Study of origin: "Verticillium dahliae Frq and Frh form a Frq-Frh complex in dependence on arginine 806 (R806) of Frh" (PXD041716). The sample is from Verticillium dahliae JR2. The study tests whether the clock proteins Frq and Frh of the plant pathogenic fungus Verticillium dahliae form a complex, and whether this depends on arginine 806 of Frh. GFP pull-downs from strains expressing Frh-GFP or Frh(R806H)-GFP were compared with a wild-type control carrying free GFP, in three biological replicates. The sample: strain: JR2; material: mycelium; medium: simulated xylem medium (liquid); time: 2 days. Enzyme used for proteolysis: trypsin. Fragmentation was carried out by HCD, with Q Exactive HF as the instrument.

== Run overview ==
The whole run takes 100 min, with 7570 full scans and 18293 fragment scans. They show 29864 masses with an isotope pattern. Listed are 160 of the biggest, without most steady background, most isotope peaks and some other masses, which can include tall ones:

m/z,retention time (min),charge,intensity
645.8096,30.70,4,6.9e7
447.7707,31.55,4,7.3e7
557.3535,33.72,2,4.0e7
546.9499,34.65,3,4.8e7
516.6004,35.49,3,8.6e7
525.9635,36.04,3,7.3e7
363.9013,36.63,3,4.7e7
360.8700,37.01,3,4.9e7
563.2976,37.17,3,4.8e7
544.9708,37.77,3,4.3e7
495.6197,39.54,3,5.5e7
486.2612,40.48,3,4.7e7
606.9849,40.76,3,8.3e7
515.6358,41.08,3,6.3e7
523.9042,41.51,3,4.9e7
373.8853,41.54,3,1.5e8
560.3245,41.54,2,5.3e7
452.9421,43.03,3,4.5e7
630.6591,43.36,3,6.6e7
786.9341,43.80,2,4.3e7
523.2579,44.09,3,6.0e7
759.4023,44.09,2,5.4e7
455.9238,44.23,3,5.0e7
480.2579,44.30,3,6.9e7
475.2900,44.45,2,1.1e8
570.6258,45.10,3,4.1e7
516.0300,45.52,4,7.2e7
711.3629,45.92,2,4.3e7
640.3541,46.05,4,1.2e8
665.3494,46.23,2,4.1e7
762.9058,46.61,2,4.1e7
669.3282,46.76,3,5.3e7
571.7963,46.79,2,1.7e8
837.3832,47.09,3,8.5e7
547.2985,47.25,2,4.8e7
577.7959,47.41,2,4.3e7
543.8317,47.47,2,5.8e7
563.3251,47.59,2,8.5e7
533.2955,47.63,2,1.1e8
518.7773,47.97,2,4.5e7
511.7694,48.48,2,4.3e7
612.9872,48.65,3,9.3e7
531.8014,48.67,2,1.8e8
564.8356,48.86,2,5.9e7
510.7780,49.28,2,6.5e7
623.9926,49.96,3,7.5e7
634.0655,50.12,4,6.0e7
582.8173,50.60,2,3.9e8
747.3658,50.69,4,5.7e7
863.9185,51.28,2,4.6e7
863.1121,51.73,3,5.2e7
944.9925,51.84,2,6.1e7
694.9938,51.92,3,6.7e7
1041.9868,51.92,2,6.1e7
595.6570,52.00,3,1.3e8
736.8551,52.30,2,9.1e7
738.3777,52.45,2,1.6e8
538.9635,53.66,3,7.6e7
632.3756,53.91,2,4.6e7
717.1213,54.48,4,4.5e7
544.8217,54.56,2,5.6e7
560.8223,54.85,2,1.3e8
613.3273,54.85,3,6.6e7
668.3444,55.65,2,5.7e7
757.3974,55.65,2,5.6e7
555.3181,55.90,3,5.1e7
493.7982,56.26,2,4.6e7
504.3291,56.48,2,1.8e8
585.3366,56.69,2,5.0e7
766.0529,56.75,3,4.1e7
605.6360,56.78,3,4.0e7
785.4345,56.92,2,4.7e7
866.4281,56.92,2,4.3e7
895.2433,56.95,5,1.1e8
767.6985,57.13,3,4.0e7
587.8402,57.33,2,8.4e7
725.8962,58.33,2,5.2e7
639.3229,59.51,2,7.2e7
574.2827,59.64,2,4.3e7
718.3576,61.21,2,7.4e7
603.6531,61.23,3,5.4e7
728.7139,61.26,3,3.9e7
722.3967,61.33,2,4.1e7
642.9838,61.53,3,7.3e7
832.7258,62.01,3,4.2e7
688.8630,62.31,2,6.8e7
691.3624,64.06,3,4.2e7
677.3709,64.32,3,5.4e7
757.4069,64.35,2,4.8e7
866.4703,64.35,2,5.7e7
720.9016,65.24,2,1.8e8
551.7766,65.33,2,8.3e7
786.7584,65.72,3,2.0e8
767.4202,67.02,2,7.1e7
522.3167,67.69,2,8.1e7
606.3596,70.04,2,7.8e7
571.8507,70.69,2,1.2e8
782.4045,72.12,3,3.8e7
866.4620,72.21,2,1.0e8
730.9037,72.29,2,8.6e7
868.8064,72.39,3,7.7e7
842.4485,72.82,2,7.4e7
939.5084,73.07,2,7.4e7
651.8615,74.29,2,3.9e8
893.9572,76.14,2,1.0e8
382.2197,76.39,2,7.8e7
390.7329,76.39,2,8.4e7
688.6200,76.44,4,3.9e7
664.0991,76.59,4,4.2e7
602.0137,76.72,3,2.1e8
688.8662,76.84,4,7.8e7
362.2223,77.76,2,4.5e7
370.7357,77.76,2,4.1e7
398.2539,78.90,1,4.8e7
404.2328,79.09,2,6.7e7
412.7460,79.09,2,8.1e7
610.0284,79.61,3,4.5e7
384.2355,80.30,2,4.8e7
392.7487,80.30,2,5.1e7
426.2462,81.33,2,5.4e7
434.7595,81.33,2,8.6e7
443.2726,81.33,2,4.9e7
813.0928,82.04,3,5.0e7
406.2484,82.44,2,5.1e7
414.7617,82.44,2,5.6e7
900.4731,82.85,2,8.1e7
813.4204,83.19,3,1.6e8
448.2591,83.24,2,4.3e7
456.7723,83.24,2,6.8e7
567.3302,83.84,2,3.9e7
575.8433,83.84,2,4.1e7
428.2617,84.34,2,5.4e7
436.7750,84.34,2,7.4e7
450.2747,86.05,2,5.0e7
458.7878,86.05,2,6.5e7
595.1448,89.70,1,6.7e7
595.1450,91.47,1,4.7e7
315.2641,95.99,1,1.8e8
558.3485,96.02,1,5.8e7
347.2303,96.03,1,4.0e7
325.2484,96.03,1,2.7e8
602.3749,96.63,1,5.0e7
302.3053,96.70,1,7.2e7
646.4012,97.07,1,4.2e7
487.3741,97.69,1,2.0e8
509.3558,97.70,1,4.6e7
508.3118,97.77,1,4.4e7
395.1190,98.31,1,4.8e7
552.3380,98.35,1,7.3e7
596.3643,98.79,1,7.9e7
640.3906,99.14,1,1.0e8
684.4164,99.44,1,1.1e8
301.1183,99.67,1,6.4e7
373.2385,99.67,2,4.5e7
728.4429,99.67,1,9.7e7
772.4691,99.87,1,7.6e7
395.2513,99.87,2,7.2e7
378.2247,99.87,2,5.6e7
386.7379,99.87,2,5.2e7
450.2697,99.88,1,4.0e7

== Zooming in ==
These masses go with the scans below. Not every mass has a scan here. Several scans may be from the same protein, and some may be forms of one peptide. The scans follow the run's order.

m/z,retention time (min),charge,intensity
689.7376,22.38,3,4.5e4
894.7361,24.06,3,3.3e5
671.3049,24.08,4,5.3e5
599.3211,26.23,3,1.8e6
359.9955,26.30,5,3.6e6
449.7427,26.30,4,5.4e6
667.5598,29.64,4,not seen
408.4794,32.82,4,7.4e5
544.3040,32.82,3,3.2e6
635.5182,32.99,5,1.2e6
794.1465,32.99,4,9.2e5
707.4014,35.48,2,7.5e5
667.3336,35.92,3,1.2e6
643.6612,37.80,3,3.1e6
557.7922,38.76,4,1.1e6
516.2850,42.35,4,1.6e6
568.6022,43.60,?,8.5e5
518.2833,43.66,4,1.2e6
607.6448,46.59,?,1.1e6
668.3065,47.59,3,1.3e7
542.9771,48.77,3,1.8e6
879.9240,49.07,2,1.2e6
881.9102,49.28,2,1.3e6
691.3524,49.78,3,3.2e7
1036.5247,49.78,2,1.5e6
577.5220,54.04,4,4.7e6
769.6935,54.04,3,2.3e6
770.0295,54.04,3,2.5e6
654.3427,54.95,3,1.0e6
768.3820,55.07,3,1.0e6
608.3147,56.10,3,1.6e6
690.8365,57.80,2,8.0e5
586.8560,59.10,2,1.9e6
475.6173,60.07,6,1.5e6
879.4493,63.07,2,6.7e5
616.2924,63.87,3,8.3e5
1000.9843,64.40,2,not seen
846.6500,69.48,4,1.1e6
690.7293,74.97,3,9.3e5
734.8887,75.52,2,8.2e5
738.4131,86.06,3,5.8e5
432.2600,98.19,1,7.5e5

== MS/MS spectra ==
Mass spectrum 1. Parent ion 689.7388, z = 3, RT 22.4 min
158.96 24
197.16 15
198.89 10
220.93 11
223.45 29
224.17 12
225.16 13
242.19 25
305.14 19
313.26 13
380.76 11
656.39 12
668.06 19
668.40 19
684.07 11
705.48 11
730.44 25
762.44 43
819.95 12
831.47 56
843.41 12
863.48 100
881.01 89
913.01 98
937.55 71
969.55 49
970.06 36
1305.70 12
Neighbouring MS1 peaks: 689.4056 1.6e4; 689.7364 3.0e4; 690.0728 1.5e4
Proposed peptide: KLVSDGLIIRKPVTM(ox)HSR as its M+1 isotope
Match probability: 90%
From: Ribosomal protein L19 (BJF96_g989, A0A2J8CFP4)
Peak assignments: b2-18 224.17 | b2-17 225.16 | b2 242.19 | a3 313.26 | y13-64^2+ 730.44 | y13^2+ 762.44 | y14^2+ 819.95 | y15-64^2+ 831.47 | y7 843.41 | y15^2+ 863.48 | y16-64^2+ 881.01 | y16^2+ 913.01 | b17-18^2+ 937.55 | y17^2+ 969.55

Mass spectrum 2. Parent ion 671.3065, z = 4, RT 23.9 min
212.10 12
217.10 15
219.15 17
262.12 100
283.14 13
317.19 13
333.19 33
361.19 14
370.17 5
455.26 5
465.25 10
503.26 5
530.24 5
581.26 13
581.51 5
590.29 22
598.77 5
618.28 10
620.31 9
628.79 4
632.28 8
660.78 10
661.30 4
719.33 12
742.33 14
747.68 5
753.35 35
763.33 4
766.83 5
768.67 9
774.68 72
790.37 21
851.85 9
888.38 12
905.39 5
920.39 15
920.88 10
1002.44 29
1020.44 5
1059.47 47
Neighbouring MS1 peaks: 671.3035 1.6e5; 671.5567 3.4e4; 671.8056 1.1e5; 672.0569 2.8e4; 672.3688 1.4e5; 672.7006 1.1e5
Proposed peptide: GGFVPGGASLHNTM(ox)SGHGPDAESGEAAR
Match probability: 98%
From: homogentisate 1,2-dioxygenase (BJF96_g32, A0AA44WT25)
Peak assignments: int(PGG) 212.10 | b3 262.12 | int(PGGA) 283.14 | y3 317.19 | a4 333.19 | b4 361.19 | int(PGGAS) 370.17 | y5 503.26 | y11^2+ 530.24 | y6 590.29 | y12^2+ 598.77 | y13-18^2+ 618.28 | y7 719.33 | y23^3+ 742.33 | y24^3+ 774.68 | y8 790.37 | y17^2+ 851.85 | y18-64^2+ 888.38 | y9 905.39 | y18^2+ 920.39 | y10 1002.44 | y20^2+ 1020.44 | y11 1059.47

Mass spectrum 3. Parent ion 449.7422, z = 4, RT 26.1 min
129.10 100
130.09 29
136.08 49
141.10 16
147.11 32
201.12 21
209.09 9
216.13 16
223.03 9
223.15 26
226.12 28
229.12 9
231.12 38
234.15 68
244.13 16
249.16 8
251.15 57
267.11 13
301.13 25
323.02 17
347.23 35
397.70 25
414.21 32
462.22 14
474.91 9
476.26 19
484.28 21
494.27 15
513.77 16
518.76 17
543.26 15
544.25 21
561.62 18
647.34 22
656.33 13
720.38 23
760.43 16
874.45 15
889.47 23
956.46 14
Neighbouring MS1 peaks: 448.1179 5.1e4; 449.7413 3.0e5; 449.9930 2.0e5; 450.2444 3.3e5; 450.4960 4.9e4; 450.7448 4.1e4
Proposed peptide: IDKHLYHELYHLSK
Match probability: 99%
From: Ribosomal protein L19 (BJF96_g989, A0A2J8CFP4)
Peak assignments: y1-18 129.10 | y1-17 130.09 | immonium Y 136.08 | y1 147.11 | a2 201.12 | y2-18 216.13 | int(HL-28) 223.15 | b2 229.12 | y2 234.15 | int(DK) 244.13 | int(HL) 251.15 | int(HE) 267.11 | int(YH) 301.13 | y3 347.23 | int(HLY) 414.21 | b4-18 476.26 | y4 484.28 | b4 494.27 | y8^2+ 513.77 | b8^2+ 518.76 | int(LYHE) 543.26 | y13^3+ 561.62 | y5 647.34 | y11^2+ 720.38 | y6 760.43 | y7 889.47

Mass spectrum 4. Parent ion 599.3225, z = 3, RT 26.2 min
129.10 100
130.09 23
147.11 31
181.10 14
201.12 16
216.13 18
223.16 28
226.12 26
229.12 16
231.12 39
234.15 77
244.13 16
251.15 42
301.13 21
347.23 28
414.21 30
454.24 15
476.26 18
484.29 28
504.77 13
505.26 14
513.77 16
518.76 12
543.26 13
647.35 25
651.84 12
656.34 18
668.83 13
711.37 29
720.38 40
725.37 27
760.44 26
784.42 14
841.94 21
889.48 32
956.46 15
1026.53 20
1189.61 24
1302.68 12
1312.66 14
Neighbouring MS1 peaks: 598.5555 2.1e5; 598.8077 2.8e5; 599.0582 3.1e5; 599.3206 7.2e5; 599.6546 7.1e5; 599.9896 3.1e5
Same neutral mass as scan 3, at another charge and at about the same time. Recurring here: that scan's y2, y3, y4, y5, y6, y7, y8^2+ and y11^2+.
Proposed peptide: IDKHLYHELYHLSK
Match probability: 99%
From: Ribosomal protein L19 (BJF96_g989, A0A2J8CFP4)
Peak assignments: y1-18 129.10 | y1-17 130.09 | y1 147.11 | a2 201.12 | y2-18 216.13 | int(HL-28) 223.16 | b2 229.12 | y2 234.15 | int(DK) 244.13 | int(HL) 251.15 | int(YH) 301.13 | y3 347.23 | int(HLY) 414.21 | b7^2+ 454.24 | b4-18 476.26 | y4 484.29 | y8-18^2+ 504.77 | y8-17^2+ 505.26 | y8^2+ 513.77 | b8^2+ 518.76 | int(LYHE) 543.26 | y5 647.35 | y10^2+ 651.84 | y11-18^2+ 711.37 | y11^2+ 720.38 | b11^2+ 725.37 | y6 760.44 | y12^2+ 784.42 | y13^2+ 841.94 | y7 889.48 | y8 1026.53 | y9 1189.61 | y10 1302.68 | b10 1312.66

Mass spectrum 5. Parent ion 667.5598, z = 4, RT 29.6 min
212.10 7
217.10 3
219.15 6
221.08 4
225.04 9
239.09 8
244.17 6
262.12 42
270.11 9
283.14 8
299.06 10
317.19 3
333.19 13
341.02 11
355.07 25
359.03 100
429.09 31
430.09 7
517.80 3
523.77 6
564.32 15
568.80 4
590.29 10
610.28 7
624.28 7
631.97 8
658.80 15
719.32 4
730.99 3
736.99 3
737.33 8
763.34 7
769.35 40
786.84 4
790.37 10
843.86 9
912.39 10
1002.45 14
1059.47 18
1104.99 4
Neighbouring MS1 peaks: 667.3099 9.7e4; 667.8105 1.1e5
Proposed peptide: GGFVPGGASLHNTMSGHGPDAESGEAAR as its M+1 isotope
Match probability: 90%
From: homogentisate 1,2-dioxygenase (BJF96_g32, A0AA44WT25)
Peak assignments: int(PGG) 212.10 | b3 262.12 | int(GPD) 270.11 | int(PGGA) 283.14 | y3 317.19 | y6 590.29 | y7 719.32 | y23^3+ 736.99 | y24^3+ 769.35 | y16^2+ 786.84 | y8 790.37 | y17^2+ 843.86 | y18^2+ 912.39 | y10 1002.45 | y11 1059.47 | y23^2+ 1104.99

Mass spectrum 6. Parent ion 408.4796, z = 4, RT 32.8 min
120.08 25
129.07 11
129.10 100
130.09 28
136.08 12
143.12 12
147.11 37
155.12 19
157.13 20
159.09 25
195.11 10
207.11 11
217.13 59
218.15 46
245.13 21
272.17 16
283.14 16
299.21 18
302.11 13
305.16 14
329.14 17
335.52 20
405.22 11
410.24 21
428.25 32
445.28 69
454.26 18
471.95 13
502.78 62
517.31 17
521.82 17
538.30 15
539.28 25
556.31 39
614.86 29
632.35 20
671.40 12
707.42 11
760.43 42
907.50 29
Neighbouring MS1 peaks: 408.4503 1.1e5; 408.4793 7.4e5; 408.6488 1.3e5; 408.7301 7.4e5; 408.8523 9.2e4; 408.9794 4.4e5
Proposed peptide: KVAEQAPFKDWIAK
Match probability: 99%
From: Glucose-methanol-choline oxidoreductase N-terminal domain-containing protein (BJF96_g7313, A0A2J8FBV7)
Peak assignments: immonium F 120.08 | y1-18 129.10 | y1-17 130.09 | y1 147.11 | immonium W 159.09 | int(PF-28) 217.13 | y2 218.15 | int(PF) 245.13 | b3 299.21 | int(DW) 302.11 | int(AEQ) 329.14 | y8^3+ 335.52 | b4-18 410.24 | b4 428.25 | y7^2+ 454.26 | y8^2+ 502.78 | y4 517.31 | y9^2+ 538.30 | b5-17 539.28 | b5 556.31 | y5 632.35 | y6 760.43 | y7 907.50

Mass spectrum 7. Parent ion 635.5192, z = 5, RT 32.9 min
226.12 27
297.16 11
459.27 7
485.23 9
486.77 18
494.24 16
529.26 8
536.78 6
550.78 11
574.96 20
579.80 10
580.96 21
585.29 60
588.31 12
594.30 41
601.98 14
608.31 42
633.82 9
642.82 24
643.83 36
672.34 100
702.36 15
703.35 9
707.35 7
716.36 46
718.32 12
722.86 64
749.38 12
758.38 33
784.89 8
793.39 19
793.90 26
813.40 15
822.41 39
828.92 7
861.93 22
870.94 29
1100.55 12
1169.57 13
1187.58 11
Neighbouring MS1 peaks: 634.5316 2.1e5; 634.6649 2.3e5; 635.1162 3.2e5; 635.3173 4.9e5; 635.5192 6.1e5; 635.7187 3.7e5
Proposed peptide: VETHNHPTAISPFPGAATGAGGEIRDEGAVGR as its M+2 isotope
Match probability: 99%
From: Phosphoribosylformylglycinamidine synthase (BJF96_g5979, A0AA44WK57)
Peak assignments: int(PGA) 226.12 | int(PGAA) 297.16 | y5 459.27 | b9-18^2+ 485.23 | y9^2+ 486.77 | b9^2+ 494.24 | b15^3+ 529.26 | b10^2+ 550.78 | y11^2+ 579.80 | y19^3+ 580.96 | b11-18^2+ 585.29 | y6 588.31 | b11^2+ 594.30 | y12^2+ 608.31 | b12-18^2+ 633.82 | b12^2+ 642.82 | y13^2+ 643.83 | y14^2+ 672.34 | b13-18^2+ 707.35 | b13^2+ 716.36 | b6 718.32 | y15^2+ 722.86 | y16-18^2+ 749.38 | y16^2+ 758.38 | b15^2+ 793.39 | y17^2+ 793.90 | y18-18^2+ 813.40 | y18^2+ 822.41 | b16^2+ 828.92 | y19-18^2+ 861.93 | y19^2+ 870.94 | b10 1100.55 | b11-18 1169.57 | b11 1187.58

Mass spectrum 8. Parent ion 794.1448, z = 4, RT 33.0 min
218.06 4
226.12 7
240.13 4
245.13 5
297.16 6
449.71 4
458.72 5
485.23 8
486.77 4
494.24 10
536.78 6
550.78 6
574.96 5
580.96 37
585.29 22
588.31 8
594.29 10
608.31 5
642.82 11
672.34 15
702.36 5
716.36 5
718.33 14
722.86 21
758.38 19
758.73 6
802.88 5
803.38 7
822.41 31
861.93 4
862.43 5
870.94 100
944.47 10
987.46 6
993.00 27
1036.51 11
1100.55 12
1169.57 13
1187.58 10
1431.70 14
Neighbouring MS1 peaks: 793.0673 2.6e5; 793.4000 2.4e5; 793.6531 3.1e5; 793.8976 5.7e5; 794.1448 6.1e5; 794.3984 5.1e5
Proposed peptide: VETHNHPTAISPFPGAATGAGGEIRDEGAVGR as its M+2 isotope
Match probability: 90%
From: Phosphoribosylformylglycinamidine synthase (BJF96_g5979, A0AA44WK57)
Peak assignments: int(PGA) 226.12 | int(PF) 245.13 | int(PGAA) 297.16 | b8-18^2+ 449.71 | b8^2+ 458.72 | b9-18^2+ 485.23 | y9^2+ 486.77 | b9^2+ 494.24 | b10^2+ 550.78 | y19^3+ 580.96 | b11-18^2+ 585.29 | y6 588.31 | b11^2+ 594.29 | y12^2+ 608.31 | b12^2+ 642.82 | y14^2+ 672.34 | b13^2+ 716.36 | b6 718.33 | y15^2+ 722.86 | y16^2+ 758.38 | y18^2+ 822.41 | y19-18^2+ 861.93 | y19-18^2+ 13C 862.43 | y19^2+ 870.94 | y20^2+ 944.47 | b9 987.46 | y21^2+ 993.00 | y22^2+ 1036.51 | b10 1100.55 | b11-18 1169.57 | b11 1187.58 | b13 1431.70

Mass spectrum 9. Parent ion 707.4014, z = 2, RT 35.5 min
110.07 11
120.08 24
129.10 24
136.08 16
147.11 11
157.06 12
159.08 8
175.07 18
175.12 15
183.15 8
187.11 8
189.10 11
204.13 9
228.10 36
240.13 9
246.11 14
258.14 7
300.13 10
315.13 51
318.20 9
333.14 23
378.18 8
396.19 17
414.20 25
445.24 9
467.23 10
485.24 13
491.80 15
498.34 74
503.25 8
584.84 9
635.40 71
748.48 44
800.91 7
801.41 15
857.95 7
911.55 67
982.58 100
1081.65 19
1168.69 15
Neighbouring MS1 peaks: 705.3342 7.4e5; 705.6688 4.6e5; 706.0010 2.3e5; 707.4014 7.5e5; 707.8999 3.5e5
Proposed peptide: SSASVAYIHPILR
Match probability: 99%
From: Glucose-methanol-choline oxidoreductase N-terminal domain-containing protein (BJF96_g7313, A0A2J8FBV7)
Peak assignments: immonium H 110.07 | immonium Y 136.08 | b2-18 157.06 | int(SA) 159.08 | b2 175.07 | y1 175.12 | int(SV) 187.11 | b3-18 228.10 | int(ASV-18) 240.13 | b3 246.11 | int(ASV) 258.14 | b4-18 315.13 | b4 333.14 | b5-18 414.20 | b6-18 485.24 | y8^2+ 491.80 | y4 498.34 | b6 503.25 | y10^2+ 584.84 | y5 635.40 | y6 748.48 | y7 911.55 | y8 982.58 | y9 1081.65 | y10 1168.69

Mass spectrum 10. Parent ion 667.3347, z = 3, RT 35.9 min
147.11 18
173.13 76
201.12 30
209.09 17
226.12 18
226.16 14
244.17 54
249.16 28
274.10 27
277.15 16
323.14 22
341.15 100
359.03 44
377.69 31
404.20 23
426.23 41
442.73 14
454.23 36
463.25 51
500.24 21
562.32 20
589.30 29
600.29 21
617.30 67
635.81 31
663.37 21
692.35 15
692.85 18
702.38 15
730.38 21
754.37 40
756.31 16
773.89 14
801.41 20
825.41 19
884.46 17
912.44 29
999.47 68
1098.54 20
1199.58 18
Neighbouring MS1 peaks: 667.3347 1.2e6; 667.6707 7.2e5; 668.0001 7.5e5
Proposed peptide: KN(-nh3)DIYIATVSSAHNVC(cam)PK
Match probability: 60%
From: Rab GDP dissociation inhibitor (BJF96_g142, A0A2J8CHB7), if the peptide is right
Peak assignments: y1 147.11 | int(TV-28) 173.13 | int(TV) 201.12 | b2-17 209.09 | b2 226.12 | y2-18 226.16 | y2 244.17 | int(IY-28) 249.16 | int(IY) 277.15 | b3-18 323.14 | b3 341.15 | y6^2+ 377.69 | y3 404.20 | a4 426.23 | b8-18^2+ 442.73 | b4 454.23 | y9^2+ 500.24 | a5 589.30 | y11^2+ 600.29 | b5 617.30 | y12^2+ 635.81 | b13^2+ 692.35 | b13^2+ 13C 692.85 | b6 730.38 | y6 754.37 | y14^2+ 773.89 | b7 801.41 | y7 825.41 | b8-18 884.46 | y8 912.44 | y9 999.47 | y10 1098.54 | y11 1199.58

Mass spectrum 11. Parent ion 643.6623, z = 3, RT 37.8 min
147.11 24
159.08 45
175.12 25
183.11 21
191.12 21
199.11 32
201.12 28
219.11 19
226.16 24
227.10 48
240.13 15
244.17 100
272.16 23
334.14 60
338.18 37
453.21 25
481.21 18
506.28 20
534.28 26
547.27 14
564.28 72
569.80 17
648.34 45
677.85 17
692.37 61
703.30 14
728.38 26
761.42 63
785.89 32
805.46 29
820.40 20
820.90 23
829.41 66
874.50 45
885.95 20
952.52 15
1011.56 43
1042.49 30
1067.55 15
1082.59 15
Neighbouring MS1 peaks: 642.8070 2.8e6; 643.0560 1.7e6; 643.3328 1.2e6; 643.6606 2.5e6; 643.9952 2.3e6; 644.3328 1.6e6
Proposed peptide: SALSDTASNAHLITAATER
Match probability: 99%
From: Phosphoribosylformylglycinamidine synthase (BJF96_g5979, A0AA44WK57)
Peak assignments: b2 159.08 | y1 175.12 | int(LS-18) 183.11 | int(LS) 201.12 | a3 244.17 | b3 272.16 | y9^2+ 506.28 | y5 547.27 | y6 648.34 | y13^2+ 677.85 | y14^2+ 728.38 | y7 761.42 | y15^2+ 785.89 | y16-18^2+ 820.40 | y16-17^2+ 820.90 | y16^2+ 829.41 | y8 874.50 | y17^2+ 885.95 | y9 1011.56 | y10 1082.59

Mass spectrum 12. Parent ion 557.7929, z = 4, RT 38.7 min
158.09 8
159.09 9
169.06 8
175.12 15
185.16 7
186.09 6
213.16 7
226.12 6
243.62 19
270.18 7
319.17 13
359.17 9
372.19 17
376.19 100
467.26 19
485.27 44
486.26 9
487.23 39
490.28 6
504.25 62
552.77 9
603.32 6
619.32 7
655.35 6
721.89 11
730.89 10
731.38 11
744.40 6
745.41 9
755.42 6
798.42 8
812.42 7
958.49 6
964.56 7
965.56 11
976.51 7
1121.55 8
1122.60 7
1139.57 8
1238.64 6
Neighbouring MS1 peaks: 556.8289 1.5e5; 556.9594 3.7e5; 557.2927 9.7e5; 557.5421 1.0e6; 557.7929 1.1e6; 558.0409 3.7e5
Proposed peptide: AGDKLPVGVWVHGGSYVQGGSR as its M+2 isotope
Match probability: 90%
From: Carboxylic ester hydrolase (BJF96_g2788, A0AA44WM51)
Peak assignments: y1-17 158.09 | immonium W 159.09 | y1 175.12 | int(QG) 186.09 | y5-18^2+ 243.62 | y3 319.17 | y4-17 359.17 | b4 372.19 | y4 376.19 | b5-18 467.26 | b5 485.27 | y5-17 487.23 | y5 504.25 | y11^2+ 552.77 | y6 603.32 | b15-18^2+ 721.89 | b15^2+ 730.89 | b15^2+ 13C 731.38 | b16^2+ 812.42

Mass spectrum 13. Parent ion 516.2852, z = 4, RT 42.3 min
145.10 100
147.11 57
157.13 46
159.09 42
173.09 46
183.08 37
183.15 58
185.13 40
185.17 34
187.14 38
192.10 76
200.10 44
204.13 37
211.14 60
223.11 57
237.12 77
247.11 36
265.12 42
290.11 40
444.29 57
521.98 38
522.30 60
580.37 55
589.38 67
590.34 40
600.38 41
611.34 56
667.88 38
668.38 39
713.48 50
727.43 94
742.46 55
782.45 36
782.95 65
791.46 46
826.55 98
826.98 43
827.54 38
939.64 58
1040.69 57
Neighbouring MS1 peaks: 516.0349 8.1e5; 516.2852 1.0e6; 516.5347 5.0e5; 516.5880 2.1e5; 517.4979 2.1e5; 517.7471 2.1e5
Proposed peptide: GSYTAQFEHTILIRPTVK as its M+1 isotope
Match probability: 99%
From: Methionine aminopeptidase 2 (BJF96_g3841, A0A2J8ELI3)
Peak assignments: y1 147.11 | b3-18 290.11 | y10-18^2+ 580.37 | y10^2+ 589.38 | y5 600.38 | y6 713.48 | y12^2+ 727.43 | y13-18^2+ 782.45 | y13-17^2+ 782.95 | y13^2+ 791.46 | y7 826.55 | y14^2+ 826.98 | y8 939.64 | y9 1040.69

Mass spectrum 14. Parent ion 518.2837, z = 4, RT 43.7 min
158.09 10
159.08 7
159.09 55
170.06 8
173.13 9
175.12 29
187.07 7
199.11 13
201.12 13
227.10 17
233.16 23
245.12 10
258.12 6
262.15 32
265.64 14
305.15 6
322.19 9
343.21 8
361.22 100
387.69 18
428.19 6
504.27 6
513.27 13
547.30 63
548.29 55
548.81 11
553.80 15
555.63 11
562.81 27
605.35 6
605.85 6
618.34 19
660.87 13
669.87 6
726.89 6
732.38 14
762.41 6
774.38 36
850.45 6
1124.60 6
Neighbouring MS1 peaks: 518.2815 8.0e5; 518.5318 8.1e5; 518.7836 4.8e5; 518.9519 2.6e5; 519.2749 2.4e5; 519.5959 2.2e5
Proposed peptide: GEEKRPNLTVLTNAWVSR
Match probability: 99%
From: Glucose-methanol-choline oxidoreductase N-terminal domain-containing protein (BJF96_g7313, A0A2J8FBV7)
Peak assignments: y1-17 158.09 | a2 159.08 | immonium W 159.09 | int(TV-28) 173.13 | y1 175.12 | b2 187.07 | int(TV) 201.12 | y2-17 245.12 | int(AW) 258.12 | y2 262.15 | y4-17^2+ 265.64 | y3-18 343.21 | y3 361.22 | b9-18^2+ 504.27 | b9^2+ 513.27 | y4 547.30 | b10-18^2+ 553.80 | b10^2+ 562.81 | y5 618.34 | b12-18^2+ 660.87 | b12^2+ 669.87 | b13^2+ 726.89 | y6 732.38 | b14^2+ 762.41 | b10 1124.60

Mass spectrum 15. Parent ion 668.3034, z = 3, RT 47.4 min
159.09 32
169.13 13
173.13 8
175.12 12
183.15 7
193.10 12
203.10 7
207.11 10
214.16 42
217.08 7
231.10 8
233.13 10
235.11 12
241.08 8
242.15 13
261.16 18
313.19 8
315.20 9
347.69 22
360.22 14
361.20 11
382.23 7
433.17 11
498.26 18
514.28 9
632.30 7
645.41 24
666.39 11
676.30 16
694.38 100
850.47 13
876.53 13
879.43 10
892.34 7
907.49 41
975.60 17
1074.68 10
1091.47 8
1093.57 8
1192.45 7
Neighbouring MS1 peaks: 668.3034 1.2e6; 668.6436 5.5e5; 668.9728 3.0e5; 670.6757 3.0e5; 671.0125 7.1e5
Proposed peptide: QEGYSEESWGGVPVHWR
Match probability: 90%
From: homogentisate 1,2-dioxygenase (BJF96_g32, A0AA44WT25)
Peak assignments: immonium W 159.09 | y1 175.12 | int(SE) 217.08 | b2-17 241.08 | y5^2+ 347.69 | y2 361.20 | y3 498.26 | y5 694.38 | y7 850.47 | b8-18 892.34 | y8 907.49 | y9 1093.57 | b11-18 1192.45

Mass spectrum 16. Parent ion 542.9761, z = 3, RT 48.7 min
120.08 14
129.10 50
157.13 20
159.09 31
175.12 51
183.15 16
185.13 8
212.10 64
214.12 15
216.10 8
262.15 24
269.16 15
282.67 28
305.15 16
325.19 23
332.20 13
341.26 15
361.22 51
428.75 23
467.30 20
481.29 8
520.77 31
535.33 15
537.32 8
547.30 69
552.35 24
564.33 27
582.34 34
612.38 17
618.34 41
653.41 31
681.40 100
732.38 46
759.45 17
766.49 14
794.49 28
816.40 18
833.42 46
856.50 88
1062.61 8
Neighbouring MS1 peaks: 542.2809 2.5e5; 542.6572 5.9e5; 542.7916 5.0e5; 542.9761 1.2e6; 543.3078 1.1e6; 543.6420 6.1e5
Compared with scan 14, the neutral mass is about 443.20 Da lighter. The peaks in common include that scan's y1, y2, y3, y4, y5 and y6. Moved by the same mass: scan 14's b10 to 681.40 (b6 here).
Proposed peptide: RPNLTVLTNAWVSR
Match probability: 99%
From: Glucose-methanol-choline oxidoreductase N-terminal domain-containing protein (BJF96_g7313, A0A2J8FBV7)
Peak assignments: immonium W 159.09 | y1 175.12 | int(PN) 212.10 | int(TN) 216.10 | y2 262.15 | b5-18^2+ 282.67 | int(PNL) 325.19 | b6-18^2+ 332.20 | y3 361.22 | b4 481.29 | y4 547.30 | b5-18 564.33 | b5 582.34 | y5 618.34 | a6 653.41 | b6 681.40 | y6 732.38 | a7 766.49 | b7 794.49 | y7-17 816.40 | y7 833.42 | b10-18 1062.61

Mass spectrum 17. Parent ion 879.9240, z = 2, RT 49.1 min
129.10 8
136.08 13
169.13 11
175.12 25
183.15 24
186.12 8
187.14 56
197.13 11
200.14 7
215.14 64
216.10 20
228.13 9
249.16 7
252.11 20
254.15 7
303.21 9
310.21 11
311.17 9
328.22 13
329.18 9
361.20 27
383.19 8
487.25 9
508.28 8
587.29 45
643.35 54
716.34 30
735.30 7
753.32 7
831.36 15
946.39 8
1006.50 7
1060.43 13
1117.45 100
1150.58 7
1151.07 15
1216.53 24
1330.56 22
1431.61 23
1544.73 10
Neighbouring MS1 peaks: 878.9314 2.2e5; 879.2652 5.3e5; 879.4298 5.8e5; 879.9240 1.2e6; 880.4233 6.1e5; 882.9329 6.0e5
Proposed peptide: TLLTNVGNDDEPEWR
Match probability: 99%
From: Phosphoribosylformylglycinamidine synthase (BJF96_g5979, A0AA44WK57)
Peak assignments: y1 175.12 | a2 187.14 | b2-18 197.13 | b2 215.14 | int(TN) 216.10 | b3-18 310.21 | int(LTN-18) 311.17 | b3 328.22 | int(LTN) 329.18 | y2 361.20 | y4 587.29 | y5 716.34 | y6 831.36 | y7 946.39 | y8 1060.43 | y9 1117.45 | y10 1216.53 | y11 1330.56 | y12 1431.61

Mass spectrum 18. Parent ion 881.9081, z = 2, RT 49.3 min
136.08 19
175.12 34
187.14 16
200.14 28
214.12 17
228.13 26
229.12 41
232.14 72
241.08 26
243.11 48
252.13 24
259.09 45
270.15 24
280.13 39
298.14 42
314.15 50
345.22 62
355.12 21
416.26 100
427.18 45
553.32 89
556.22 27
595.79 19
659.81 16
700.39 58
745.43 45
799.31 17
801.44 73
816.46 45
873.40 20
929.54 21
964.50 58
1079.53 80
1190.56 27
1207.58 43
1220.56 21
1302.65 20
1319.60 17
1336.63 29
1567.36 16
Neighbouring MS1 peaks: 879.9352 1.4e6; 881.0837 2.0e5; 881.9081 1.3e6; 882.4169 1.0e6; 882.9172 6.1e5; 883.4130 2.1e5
Proposed peptide: (pyro)-QSVEEQDYTFHALGR
Match probability: 99%
From: Synaptobrevin homolog YKT6 (VDGE_08948, A0A444S5G4)
Peak assignments: immonium Y 136.08 | y1 175.12 | int(VE) 229.12 | y2 232.14 | int(EE-18) 241.08 | int(EE) 259.09 | a3 270.15 | b3-18 280.13 | b3 298.14 | y3 345.22 | y4 416.26 | b4 427.18 | y5 553.32 | b5 556.22 | y11-18^2+ 659.81 | y6 700.39 | b7 799.31 | y7 801.44 | y8 964.50 | y9 1079.53 | y10-17 1190.56 | y10 1207.58 | y11-17 1319.60 | y11 1336.63

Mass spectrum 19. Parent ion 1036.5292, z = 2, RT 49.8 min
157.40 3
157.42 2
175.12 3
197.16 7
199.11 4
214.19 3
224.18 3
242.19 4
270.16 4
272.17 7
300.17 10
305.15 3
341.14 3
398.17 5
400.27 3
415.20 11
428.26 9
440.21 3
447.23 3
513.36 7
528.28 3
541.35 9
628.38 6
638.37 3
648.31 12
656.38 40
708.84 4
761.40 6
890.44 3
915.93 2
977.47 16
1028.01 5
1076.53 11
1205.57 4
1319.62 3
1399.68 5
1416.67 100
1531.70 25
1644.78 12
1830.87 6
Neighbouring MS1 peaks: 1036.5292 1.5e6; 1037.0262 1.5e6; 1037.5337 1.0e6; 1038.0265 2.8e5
Proposed peptide: KIWLDPNEVSEISNANSR
Match probability: 99%
From: Ribosomal protein L19 (BJF96_g989, A0A2J8CFP4)
Peak assignments: y1 175.12 | a2 214.19 | b2-18 224.18 | b2 242.19 | int(IW-28) 272.17 | int(IW) 300.17 | int(PNE) 341.14 | a3 400.27 | int(WLD) 415.20 | b3 428.26 | int(LDPN) 440.21 | y4 447.23 | a4 513.36 | int(IWLD) 528.28 | b4 541.35 | a5 628.38 | b5-18 638.37 | y6 648.31 | b5 656.38 | y13^2+ 708.84 | y7 761.40 | y8 890.44 | y16^2+ 915.93 | y9 977.47 | prec-17^2+ 1028.01 | y10 1076.53 | y11 1205.57 | y12 1319.62 | y13 1416.67 | y14 1531.70 | y15 1644.78 | y16 1830.87

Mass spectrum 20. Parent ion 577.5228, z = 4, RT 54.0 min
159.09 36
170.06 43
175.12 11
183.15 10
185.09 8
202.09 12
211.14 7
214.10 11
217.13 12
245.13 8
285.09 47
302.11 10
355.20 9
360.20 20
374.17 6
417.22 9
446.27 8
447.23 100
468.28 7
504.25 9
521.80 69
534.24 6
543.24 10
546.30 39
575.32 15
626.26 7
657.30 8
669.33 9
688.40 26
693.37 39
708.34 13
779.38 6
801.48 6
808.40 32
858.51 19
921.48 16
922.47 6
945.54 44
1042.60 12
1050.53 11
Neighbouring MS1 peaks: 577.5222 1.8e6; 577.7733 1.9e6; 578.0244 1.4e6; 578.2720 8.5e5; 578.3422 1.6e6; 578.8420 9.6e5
Proposed peptide: WDPFEHDTTKELDFVSGQR
Match probability: 99%
From: homogentisate 1,2-dioxygenase (BJF96_g32, A0AA44WT25)
Peak assignments: immonium W 159.09 | y1 175.12 | int(PF-28) 217.13 | int(PF) 245.13 | b2 302.11 | y3 360.20 | int(PFE) 374.17 | y4 447.23 | y5 546.30 | int(PFEHD) 626.26 | y17^3+ 669.33 | y6 693.37 | y7 808.40 | y8 921.48 | y9 1050.53

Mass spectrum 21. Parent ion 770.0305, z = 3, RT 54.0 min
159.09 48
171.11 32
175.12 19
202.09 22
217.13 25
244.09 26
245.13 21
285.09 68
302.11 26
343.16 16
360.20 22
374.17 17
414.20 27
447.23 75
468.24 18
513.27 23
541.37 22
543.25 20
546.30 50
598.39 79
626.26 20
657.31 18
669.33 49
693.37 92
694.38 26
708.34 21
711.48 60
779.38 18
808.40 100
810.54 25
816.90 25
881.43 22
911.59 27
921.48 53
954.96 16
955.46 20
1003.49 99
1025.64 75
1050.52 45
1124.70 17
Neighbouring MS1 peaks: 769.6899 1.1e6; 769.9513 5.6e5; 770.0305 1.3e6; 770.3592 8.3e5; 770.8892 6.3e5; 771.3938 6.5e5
Proposed peptide: WDPFEHDTTKELDFVSGQR as its M+1 isotope
Match probability: 99%
From: homogentisate 1,2-dioxygenase (BJF96_g32, A0AA44WT25)
Peak assignments: immonium W 159.09 | y1 175.12 | int(PF-28) 217.13 | int(PF) 245.13 | b2 302.11 | y3 360.20 | int(PFE) 374.17 | y4 447.23 | y5 546.30 | int(PFEHD) 626.26 | y17^3+ 669.33 | y6 693.37 | y7 808.40 | y14^2+ 816.90 | y15^2+ 881.43 | y8 921.48 | y16^2+ 954.96 | y16^2+ 13C 955.46 | y17^2+ 1003.49 | y9 1050.52

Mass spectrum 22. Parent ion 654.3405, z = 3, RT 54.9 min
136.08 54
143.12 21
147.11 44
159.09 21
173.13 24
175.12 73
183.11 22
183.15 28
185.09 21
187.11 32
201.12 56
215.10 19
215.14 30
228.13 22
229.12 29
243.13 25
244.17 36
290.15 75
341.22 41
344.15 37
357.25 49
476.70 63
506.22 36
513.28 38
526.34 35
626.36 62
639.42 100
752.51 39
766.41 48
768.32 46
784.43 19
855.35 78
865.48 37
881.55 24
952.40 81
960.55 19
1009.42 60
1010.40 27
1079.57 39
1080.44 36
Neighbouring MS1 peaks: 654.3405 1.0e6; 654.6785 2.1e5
Proposed peptide: (cam)-KNILLIEAGPSDFTDDR
Match probability: 70%
From: Glucose-methanol-choline oxidoreductase N-terminal domain-containing protein (BJF96_g7313, A0A2J8FBV7), if the peptide is right
Peak assignments: y1 175.12 | int(PS) 185.09 | int(IE-28) 215.14 | int(NI) 228.13 | int(IE) 243.13 | y2 290.15 | int(NIL) 341.22 | y8^2+ 476.70 | y4 506.22 | b4 526.34 | b5 639.42 | b6 752.51 | y6 768.32 | y7 855.35 | b7 881.55 | y8 952.40 | y9 1009.42 | y10 1080.44

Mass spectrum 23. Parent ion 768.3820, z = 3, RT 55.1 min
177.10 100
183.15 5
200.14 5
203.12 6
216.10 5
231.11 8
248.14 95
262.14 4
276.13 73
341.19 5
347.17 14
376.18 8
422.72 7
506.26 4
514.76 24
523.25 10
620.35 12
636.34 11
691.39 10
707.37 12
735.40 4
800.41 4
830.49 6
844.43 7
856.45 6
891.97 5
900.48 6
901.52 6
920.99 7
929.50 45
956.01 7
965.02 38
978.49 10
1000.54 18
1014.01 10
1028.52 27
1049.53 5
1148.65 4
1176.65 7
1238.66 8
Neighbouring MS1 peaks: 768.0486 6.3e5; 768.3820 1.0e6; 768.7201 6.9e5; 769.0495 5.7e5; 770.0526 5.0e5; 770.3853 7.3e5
Proposed peptide: unidentified

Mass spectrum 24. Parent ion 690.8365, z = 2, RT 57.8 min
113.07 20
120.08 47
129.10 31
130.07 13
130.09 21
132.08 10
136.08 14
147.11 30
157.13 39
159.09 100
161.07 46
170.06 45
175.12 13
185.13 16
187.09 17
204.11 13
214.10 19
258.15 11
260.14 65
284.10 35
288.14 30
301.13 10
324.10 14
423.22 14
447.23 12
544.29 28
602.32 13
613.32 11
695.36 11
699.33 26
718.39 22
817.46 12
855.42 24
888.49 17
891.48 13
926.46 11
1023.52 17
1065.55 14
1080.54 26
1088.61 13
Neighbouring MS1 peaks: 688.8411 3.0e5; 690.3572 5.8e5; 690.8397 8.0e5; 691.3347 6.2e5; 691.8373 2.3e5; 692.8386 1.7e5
Proposed peptide: WNGPAGVFEFEK
Match probability: 99%
From: Phosphoglycerate kinase (BJF96_g5178, A0AA44WH10)
Peak assignments: immonium F 120.08 | y1-18 129.10 | y1-17 130.09 | y1 147.11 | immonium W 159.09 | y2-18 258.15 | b2-17 284.10 | b2 301.13 | y3 423.22 | y5 699.33 | y7 855.42 | y8 926.46 | y9 1023.52 | y10 1080.54

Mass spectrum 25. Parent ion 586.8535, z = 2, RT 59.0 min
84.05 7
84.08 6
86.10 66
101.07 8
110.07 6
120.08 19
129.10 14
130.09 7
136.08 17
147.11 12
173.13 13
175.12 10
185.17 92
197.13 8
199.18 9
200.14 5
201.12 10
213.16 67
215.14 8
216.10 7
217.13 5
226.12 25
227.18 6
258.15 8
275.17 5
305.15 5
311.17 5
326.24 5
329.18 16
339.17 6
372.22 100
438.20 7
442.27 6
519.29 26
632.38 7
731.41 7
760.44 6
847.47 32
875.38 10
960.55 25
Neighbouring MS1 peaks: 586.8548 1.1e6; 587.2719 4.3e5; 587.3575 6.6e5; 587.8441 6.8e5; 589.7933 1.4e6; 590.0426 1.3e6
Proposed peptide: VLLSQLFPQK
Match probability: 99%
From: Methionine aminopeptidase 2 (BJF96_g3841, A0A2J8ELI3)
Peak assignments: immonium Q-17 84.05 | immonium K-17 84.08 | immonium L/I 86.10 | immonium Q 101.07 | immonium F 120.08 | y1-18 129.10 | y1-17 130.09 | y1 147.11 | int(LS-28) 173.13 | a2 185.17 | int(LL-28) 199.18 | int(LS) 201.12 | b2 213.16 | int(SQ) 216.10 | int(PQ) 226.12 | int(LL) 227.18 | y2-17 258.15 | y2 275.17 | int(LSQ-18) 311.17 | b3 326.24 | int(LSQ) 329.18 | y3 372.22 | int(LLSQ) 442.27 | y4 519.29 | y5 632.38 | y6 760.44 | y7 847.47 | y8 960.55

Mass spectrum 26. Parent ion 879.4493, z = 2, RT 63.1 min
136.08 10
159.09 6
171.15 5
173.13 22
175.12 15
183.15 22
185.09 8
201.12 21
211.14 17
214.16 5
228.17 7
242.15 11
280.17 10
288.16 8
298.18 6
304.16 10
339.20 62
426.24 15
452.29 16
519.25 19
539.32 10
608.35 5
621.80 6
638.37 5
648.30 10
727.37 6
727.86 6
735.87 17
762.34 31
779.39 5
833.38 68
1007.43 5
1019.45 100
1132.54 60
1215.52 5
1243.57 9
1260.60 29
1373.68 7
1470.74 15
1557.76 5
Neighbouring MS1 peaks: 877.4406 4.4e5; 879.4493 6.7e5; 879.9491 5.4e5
Proposed peptide: SLSPLQLWANESQER
Match probability: 99%
From: Phosphoribosylformylglycinamidine synthase (BJF96_g5979, A0AA44WK57)
Peak assignments: immonium W 159.09 | a2 173.13 | y1 175.12 | int(PL-28) 183.15 | int(SP) 185.09 | b2 201.12 | int(PL) 211.14 | int(LQ-28) 214.16 | int(LQ) 242.15 | int(LSP-18) 280.17 | b3 288.16 | int(LSP) 298.18 | y2 304.16 | int(PLQ) 339.20 | int(SPLQ) 426.24 | int(PLQL) 452.29 | y4 519.25 | y10-18^2+ 621.80 | int(PLQLW) 638.37 | y5 648.30 | y12-17^2+ 727.37 | y12^2+ 735.87 | y6 762.34 | y13^2+ 779.39 | y7 833.38 | y8 1019.45 | y9 1132.54 | y10-17 1243.57 | y10 1260.60 | y11 1373.68 | y12 1470.74 | y13 1557.76

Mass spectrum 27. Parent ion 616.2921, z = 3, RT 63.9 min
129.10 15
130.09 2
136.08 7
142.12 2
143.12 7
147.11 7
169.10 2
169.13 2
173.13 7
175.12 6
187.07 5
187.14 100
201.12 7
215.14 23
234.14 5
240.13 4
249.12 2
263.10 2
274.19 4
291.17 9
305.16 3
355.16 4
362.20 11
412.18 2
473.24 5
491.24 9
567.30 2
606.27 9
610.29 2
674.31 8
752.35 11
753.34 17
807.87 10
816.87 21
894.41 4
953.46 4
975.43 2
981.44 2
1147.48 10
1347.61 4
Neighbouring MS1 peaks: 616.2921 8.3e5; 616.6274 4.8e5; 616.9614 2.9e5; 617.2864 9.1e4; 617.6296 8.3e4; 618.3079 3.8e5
Proposed peptide: TLEGVSIGDSLFDEAGSK, carrying a sodium ion in place of a proton (+21.982 Da) at an undetermined site
Match probability: 90%
From: Phosphoglycerate kinase (BJF96_g5178, A0AA44WH10)
Peak assignments: y1-18 129.10 | y1-17 130.09 | y1 147.11 | int(SI-28) 173.13 | int(EG) 187.07 | a2 187.14 | int(SI) 201.12 | b2 215.14 | y2 234.14 | int(FD) 263.10 | y3 291.17 | y4 362.20 | y5-18 473.24 | y5 491.24 | y6 606.27 | prec-18^3+ 610.29 | y13^2+ 674.31 | y15^2+ 752.35 | y7 753.34 | y16-18^2+ 807.87 | y16^2+ 816.87 | b9 894.41 | y9 953.46 | b10 981.44 | y11 1147.48 | y13 1347.61

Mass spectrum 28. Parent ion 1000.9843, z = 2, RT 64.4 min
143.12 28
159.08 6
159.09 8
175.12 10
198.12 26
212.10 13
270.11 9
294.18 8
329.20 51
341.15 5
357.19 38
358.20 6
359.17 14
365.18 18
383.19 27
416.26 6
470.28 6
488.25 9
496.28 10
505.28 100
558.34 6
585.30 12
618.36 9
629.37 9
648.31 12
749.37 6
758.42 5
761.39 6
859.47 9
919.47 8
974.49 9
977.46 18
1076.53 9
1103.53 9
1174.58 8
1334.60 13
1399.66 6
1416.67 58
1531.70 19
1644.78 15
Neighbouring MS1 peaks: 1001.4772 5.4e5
Against scan 19, this peptide measures about 71.09 Da lighter. The peaks in common include scan 19's y1, y6, y7, y9, y10, y13, y14 and y15.
Proposed peptide: (cam)-IWLDPNEVSEISNANSR
Match probability: 70%
From: Ribosomal protein L19 (BJF96_g989, A0A2J8CFP4), if the peptide is right
Peak assignments: a1 143.12 | immonium W 159.09 | y1 175.12 | int(PN) 212.10 | a2 329.20 | int(PNE) 341.15 | b2 357.19 | y3-17 359.17 | b3 470.28 | b4 585.30 | y6 648.31 | y7 761.39 | y9 977.46 | y10 1076.53 | y13 1416.67 | y14 1531.70 | y15 1644.78

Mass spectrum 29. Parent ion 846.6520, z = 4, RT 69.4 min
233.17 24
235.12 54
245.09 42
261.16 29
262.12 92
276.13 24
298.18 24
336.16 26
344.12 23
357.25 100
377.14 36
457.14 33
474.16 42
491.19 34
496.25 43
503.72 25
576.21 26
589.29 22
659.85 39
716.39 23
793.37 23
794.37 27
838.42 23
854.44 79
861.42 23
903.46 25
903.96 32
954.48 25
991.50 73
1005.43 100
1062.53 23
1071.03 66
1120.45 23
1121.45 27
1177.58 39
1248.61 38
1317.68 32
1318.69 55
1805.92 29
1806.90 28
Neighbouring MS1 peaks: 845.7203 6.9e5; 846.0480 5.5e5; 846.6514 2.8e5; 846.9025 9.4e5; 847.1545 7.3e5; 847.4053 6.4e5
Proposed peptide: FNNDFFQTTQPHTPFDVVAWHGNYYPIK
Match probability: 90%
From: homogentisate 1,2-dioxygenase (BJF96_g32, A0AA44WT25)
Peak assignments: int(PH) 235.12 | b2-17 245.09 | b2 262.12 | int(FQ) 276.13 | int(PHT) 336.16 | int(NND) 344.12 | y3 357.25 | b4-17 474.16 | b4 491.19 | y8^2+ 496.25 | y9^2+ 589.29 | y7 854.44 | y15^2+ 903.46 | y15^2+ 13C 903.96 | y8 991.50 | y18-17^2+ 1062.53 | y18^2+ 1071.03 | y9 1177.58 | y10 1248.61

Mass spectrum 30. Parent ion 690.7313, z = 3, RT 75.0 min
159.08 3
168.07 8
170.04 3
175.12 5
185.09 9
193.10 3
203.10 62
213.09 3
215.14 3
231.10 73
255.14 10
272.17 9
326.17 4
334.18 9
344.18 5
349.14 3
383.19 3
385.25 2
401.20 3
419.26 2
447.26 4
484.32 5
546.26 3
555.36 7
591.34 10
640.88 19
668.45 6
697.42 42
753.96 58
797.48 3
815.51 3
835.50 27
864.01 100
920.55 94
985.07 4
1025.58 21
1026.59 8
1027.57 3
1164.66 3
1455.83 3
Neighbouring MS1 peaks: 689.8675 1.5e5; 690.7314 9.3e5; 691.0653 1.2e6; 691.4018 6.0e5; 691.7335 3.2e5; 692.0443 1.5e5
Proposed peptide: TELGYLLVRPMEIAVIPR
Match probability: 99%
From: homogentisate 1,2-dioxygenase (BJF96_g32, A0AA44WT25)
Peak assignments: y1 175.12 | a2 203.10 | b2-18 213.09 | b2 231.10 | y2-17 255.14 | y2 272.17 | b3-18 326.17 | int(LGY) 334.18 | b3 344.18 | b4-18 383.19 | y3 385.25 | b4 401.20 | int(LGYL) 447.26 | y4 484.32 | b5-18 546.26 | y5 555.36 | y10^2+ 591.34 | y11^2+ 640.88 | y6 668.45 | y12^2+ 697.42 | y13^2+ 753.96 | y7 797.48 | y14^2+ 835.50 | y15^2+ 864.01 | y16^2+ 920.55 | y17^2+ 985.07 | y9 1025.58 | y10-17 1164.66

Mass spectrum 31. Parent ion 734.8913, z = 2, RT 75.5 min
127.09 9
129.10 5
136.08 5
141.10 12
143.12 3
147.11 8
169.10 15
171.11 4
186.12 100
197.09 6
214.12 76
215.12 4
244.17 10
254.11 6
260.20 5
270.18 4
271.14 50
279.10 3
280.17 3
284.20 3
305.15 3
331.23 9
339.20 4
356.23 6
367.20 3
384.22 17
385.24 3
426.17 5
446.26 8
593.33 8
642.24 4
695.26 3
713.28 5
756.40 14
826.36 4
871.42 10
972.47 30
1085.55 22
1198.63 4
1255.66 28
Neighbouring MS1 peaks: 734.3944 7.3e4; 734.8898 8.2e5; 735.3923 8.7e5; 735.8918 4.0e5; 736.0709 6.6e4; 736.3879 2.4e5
Proposed peptide: NVGLITDYFDALK
Match probability: 99%
From: Phosphoribosylformylglycinamidine synthase (BJF96_g5979, A0AA44WK57)
Peak assignments: y1-18 129.10 | immonium Y 136.08 | int(GL-28) 143.12 | y1 147.11 | int(GL) 171.11 | a2 186.12 | b2-17 197.09 | b2 214.12 | b3-17 254.11 | y2 260.20 | int(VGL) 270.18 | b3 271.14 | int(DY) 279.10 | int(GLI) 284.20 | y3 331.23 | a4 356.23 | b4-17 367.20 | b4 384.22 | int(DYF) 426.17 | y4 446.26 | y5 593.33 | y6 756.40 | y7 871.42 | y8 972.47 | y9 1085.55 | y10 1198.63 | y11 1255.66

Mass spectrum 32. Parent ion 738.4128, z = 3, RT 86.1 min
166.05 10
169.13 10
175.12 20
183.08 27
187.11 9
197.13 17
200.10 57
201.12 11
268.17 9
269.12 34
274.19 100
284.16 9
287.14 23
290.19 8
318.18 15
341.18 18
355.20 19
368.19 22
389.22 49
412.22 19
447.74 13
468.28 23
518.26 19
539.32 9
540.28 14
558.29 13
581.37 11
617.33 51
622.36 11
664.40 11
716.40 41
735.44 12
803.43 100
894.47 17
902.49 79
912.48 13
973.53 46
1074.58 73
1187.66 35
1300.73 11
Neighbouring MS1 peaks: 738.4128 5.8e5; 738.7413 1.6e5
Proposed peptide: AQSVTAPVSAIITAVSVVEDVR as its M+1 isotope
Match probability: 99%
From: Phosphoribosylformylglycinamidine synthase (BJF96_g5979, A0AA44WK57)
Peak assignments: int(PV-28) 169.13 | y1 175.12 | b2-17 183.08 | int(SV) 187.11 | int(PV) 197.13 | b2 200.10 | int(VT) 201.12 | int(APV) 268.17 | b3-18 269.12 | y2 274.19 | int(PVS) 284.16 | b3 287.14 | int(APVS) 355.20 | b4-18 368.19 | y3 389.22 | int(PVSAI) 468.28 | y4 518.26 | b6-18 540.28 | b6 558.29 | int(PVSAII) 581.37 | y5 617.33 | y6 716.40 | y7 803.43 | b10-18 894.47 | y8 902.49 | b10 912.48 | y9 973.53 | y10 1074.58 | y11 1187.66

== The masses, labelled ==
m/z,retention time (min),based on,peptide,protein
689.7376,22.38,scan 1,KLVSDGLIIRKPVTM(ox)HSR as its M+1 isotope,Ribosomal protein L19 (A0A2J8CFP4)
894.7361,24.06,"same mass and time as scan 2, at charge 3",GGFVPGGASLHNTM(ox)SGHGPDAESGEAAR,"homogentisate 1,2-dioxygenase (A0AA44WT25)"
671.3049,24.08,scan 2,GGFVPGGASLHNTM(ox)SGHGPDAESGEAAR,"homogentisate 1,2-dioxygenase (A0AA44WT25)"
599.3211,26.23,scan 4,IDKHLYHELYHLSK,Ribosomal protein L19 (A0A2J8CFP4)
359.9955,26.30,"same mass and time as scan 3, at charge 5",IDKHLYHELYHLSK,Ribosomal protein L19 (A0A2J8CFP4)
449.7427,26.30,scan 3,IDKHLYHELYHLSK,Ribosomal protein L19 (A0A2J8CFP4)
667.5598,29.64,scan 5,GGFVPGGASLHNTMSGHGPDAESGEAAR as its M+1 isotope,"homogentisate 1,2-dioxygenase (A0AA44WT25)"
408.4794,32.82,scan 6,KVAEQAPFKDWIAK,Glucose-methanol-choline oxidoreductase N-terminal domain-containing protein (A0A2J8FBV7)
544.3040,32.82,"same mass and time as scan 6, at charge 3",KVAEQAPFKDWIAK,Glucose-methanol-choline oxidoreductase N-terminal domain-containing protein (A0A2J8FBV7)
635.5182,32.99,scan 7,VETHNHPTAISPFPGAATGAGGEIRDEGAVGR as its M+2 isotope,Phosphoribosylformylglycinamidine synthase (A0AA44WK57)
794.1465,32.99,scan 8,VETHNHPTAISPFPGAATGAGGEIRDEGAVGR as its M+2 isotope,Phosphoribosylformylglycinamidine synthase (A0AA44WK57)
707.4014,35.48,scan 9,SSASVAYIHPILR,Glucose-methanol-choline oxidoreductase N-terminal domain-containing protein (A0A2J8FBV7)
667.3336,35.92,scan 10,KN(-nh3)DIYIATVSSAHNVC(cam)PK (uncertain),"Rab GDP dissociation inhibitor (A0A2J8CHB7), if the peptide is right"
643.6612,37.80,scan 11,SALSDTASNAHLITAATER,Phosphoribosylformylglycinamidine synthase (A0AA44WK57)
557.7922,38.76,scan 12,AGDKLPVGVWVHGGSYVQGGSR as its M+2 isotope,Carboxylic ester hydrolase (A0AA44WM51)
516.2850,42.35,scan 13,GSYTAQFEHTILIRPTVK as its M+1 isotope,Methionine aminopeptidase 2 (A0A2J8ELI3)
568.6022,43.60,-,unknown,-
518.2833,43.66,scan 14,GEEKRPNLTVLTNAWVSR,Glucose-methanol-choline oxidoreductase N-terminal domain-containing protein (A0A2J8FBV7)
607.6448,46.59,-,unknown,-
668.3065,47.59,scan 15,QEGYSEESWGGVPVHWR,"homogentisate 1,2-dioxygenase (A0AA44WT25)"
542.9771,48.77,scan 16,RPNLTVLTNAWVSR,Glucose-methanol-choline oxidoreductase N-terminal domain-containing protein (A0A2J8FBV7)
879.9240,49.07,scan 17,TLLTNVGNDDEPEWR,Phosphoribosylformylglycinamidine synthase (A0AA44WK57)
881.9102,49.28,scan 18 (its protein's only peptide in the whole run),(pyro)-QSVEEQDYTFHALGR,Synaptobrevin homolog YKT6 (A0A444S5G4) (rests on one peptide)
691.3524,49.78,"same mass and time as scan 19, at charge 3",KIWLDPNEVSEISNANSR,Ribosomal protein L19 (A0A2J8CFP4)
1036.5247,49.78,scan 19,KIWLDPNEVSEISNANSR,Ribosomal protein L19 (A0A2J8CFP4)
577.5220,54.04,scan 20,WDPFEHDTTKELDFVSGQR,"homogentisate 1,2-dioxygenase (A0AA44WT25)"
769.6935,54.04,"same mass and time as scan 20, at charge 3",WDPFEHDTTKELDFVSGQR,"homogentisate 1,2-dioxygenase (A0AA44WT25)"
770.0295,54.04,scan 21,WDPFEHDTTKELDFVSGQR as its M+1 isotope,"homogentisate 1,2-dioxygenase (A0AA44WT25)"
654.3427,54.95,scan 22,(cam)-KNILLIEAGPSDFTDDR (uncertain),"Glucose-methanol-choline oxidoreductase N-terminal domain-containing protein (A0A2J8FBV7), if the peptide is right"
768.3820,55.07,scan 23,unknown,-
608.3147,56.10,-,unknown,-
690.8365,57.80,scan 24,WNGPAGVFEFEK,Phosphoglycerate kinase (A0AA44WH10)
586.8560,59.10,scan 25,VLLSQLFPQK,Methionine aminopeptidase 2 (A0A2J8ELI3)
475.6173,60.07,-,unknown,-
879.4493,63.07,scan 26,SLSPLQLWANESQER,Phosphoribosylformylglycinamidine synthase (A0AA44WK57)
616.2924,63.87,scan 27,TLEGVSIGDSLFDEAGSK + a sodium ion in place of a proton (+21.982 Da) (site open),Phosphoglycerate kinase (A0AA44WH10)
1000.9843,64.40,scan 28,(cam)-IWLDPNEVSEISNANSR (uncertain),"Ribosomal protein L19 (A0A2J8CFP4), if the peptide is right"
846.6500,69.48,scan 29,FNNDFFQTTQPHTPFDVVAWHGNYYPIK,"homogentisate 1,2-dioxygenase (A0AA44WT25)"
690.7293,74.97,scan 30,TELGYLLVRPMEIAVIPR,"homogentisate 1,2-dioxygenase (A0AA44WT25)"
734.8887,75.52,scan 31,NVGLITDYFDALK,Phosphoribosylformylglycinamidine synthase (A0AA44WK57)
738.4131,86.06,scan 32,AQSVTAPVSAIITAVSVVEDVR as its M+1 isotope,Phosphoribosylformylglycinamidine synthase (A0AA44WK57)
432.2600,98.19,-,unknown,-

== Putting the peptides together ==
- Scans 1, 3, 4 and 19: 3 peptides of Ribosomal protein L19 (BJF96_g989, A0A2J8CFP4). These scans cover residues 35-52, 57-74 and 129-142 of its 207 residues. Scan 28 may belong here too.
- Scans 2, 5, 15, 20, 21, 29 and 30: 5 peptides of homogentisate 1,2-dioxygenase (BJF96_g32, A0AA44WT25). These scans cover residues 108-126, 177-194, 266-293, 375-402 and 440-456 of its 469 residues.
- Scans 6, 9, 14 and 16: 4 peptides of Glucose-methanol-choline oxidoreductase N-terminal domain-containing protein (BJF96_g7313, A0A2J8FBV7). These scans cover residues 201-231 and 440-453 of its 557 residues. Scan 22 may belong here too.
- Scans 7, 8, 11, 17, 26, 31 and 32: 6 peptides of Phosphoribosylformylglycinamidine synthase (BJF96_g5979, A0AA44WK57). These scans cover residues 307-338, 405-419, 552-566, 657-675, 834-855 and 906-918 of its 1364 residues.
- Scans 13 and 25: 2 peptides of Methionine aminopeptidase 2 (BJF96_g3841, A0A2J8ELI3). These scans cover residues 81-90 and 415-432 of its 441 residues.
- Scans 24 and 27: 2 peptides of Phosphoglycerate kinase (BJF96_g5178, A0AA44WH10). These scans cover residues 247-264 and 336-347 of its 422 residues.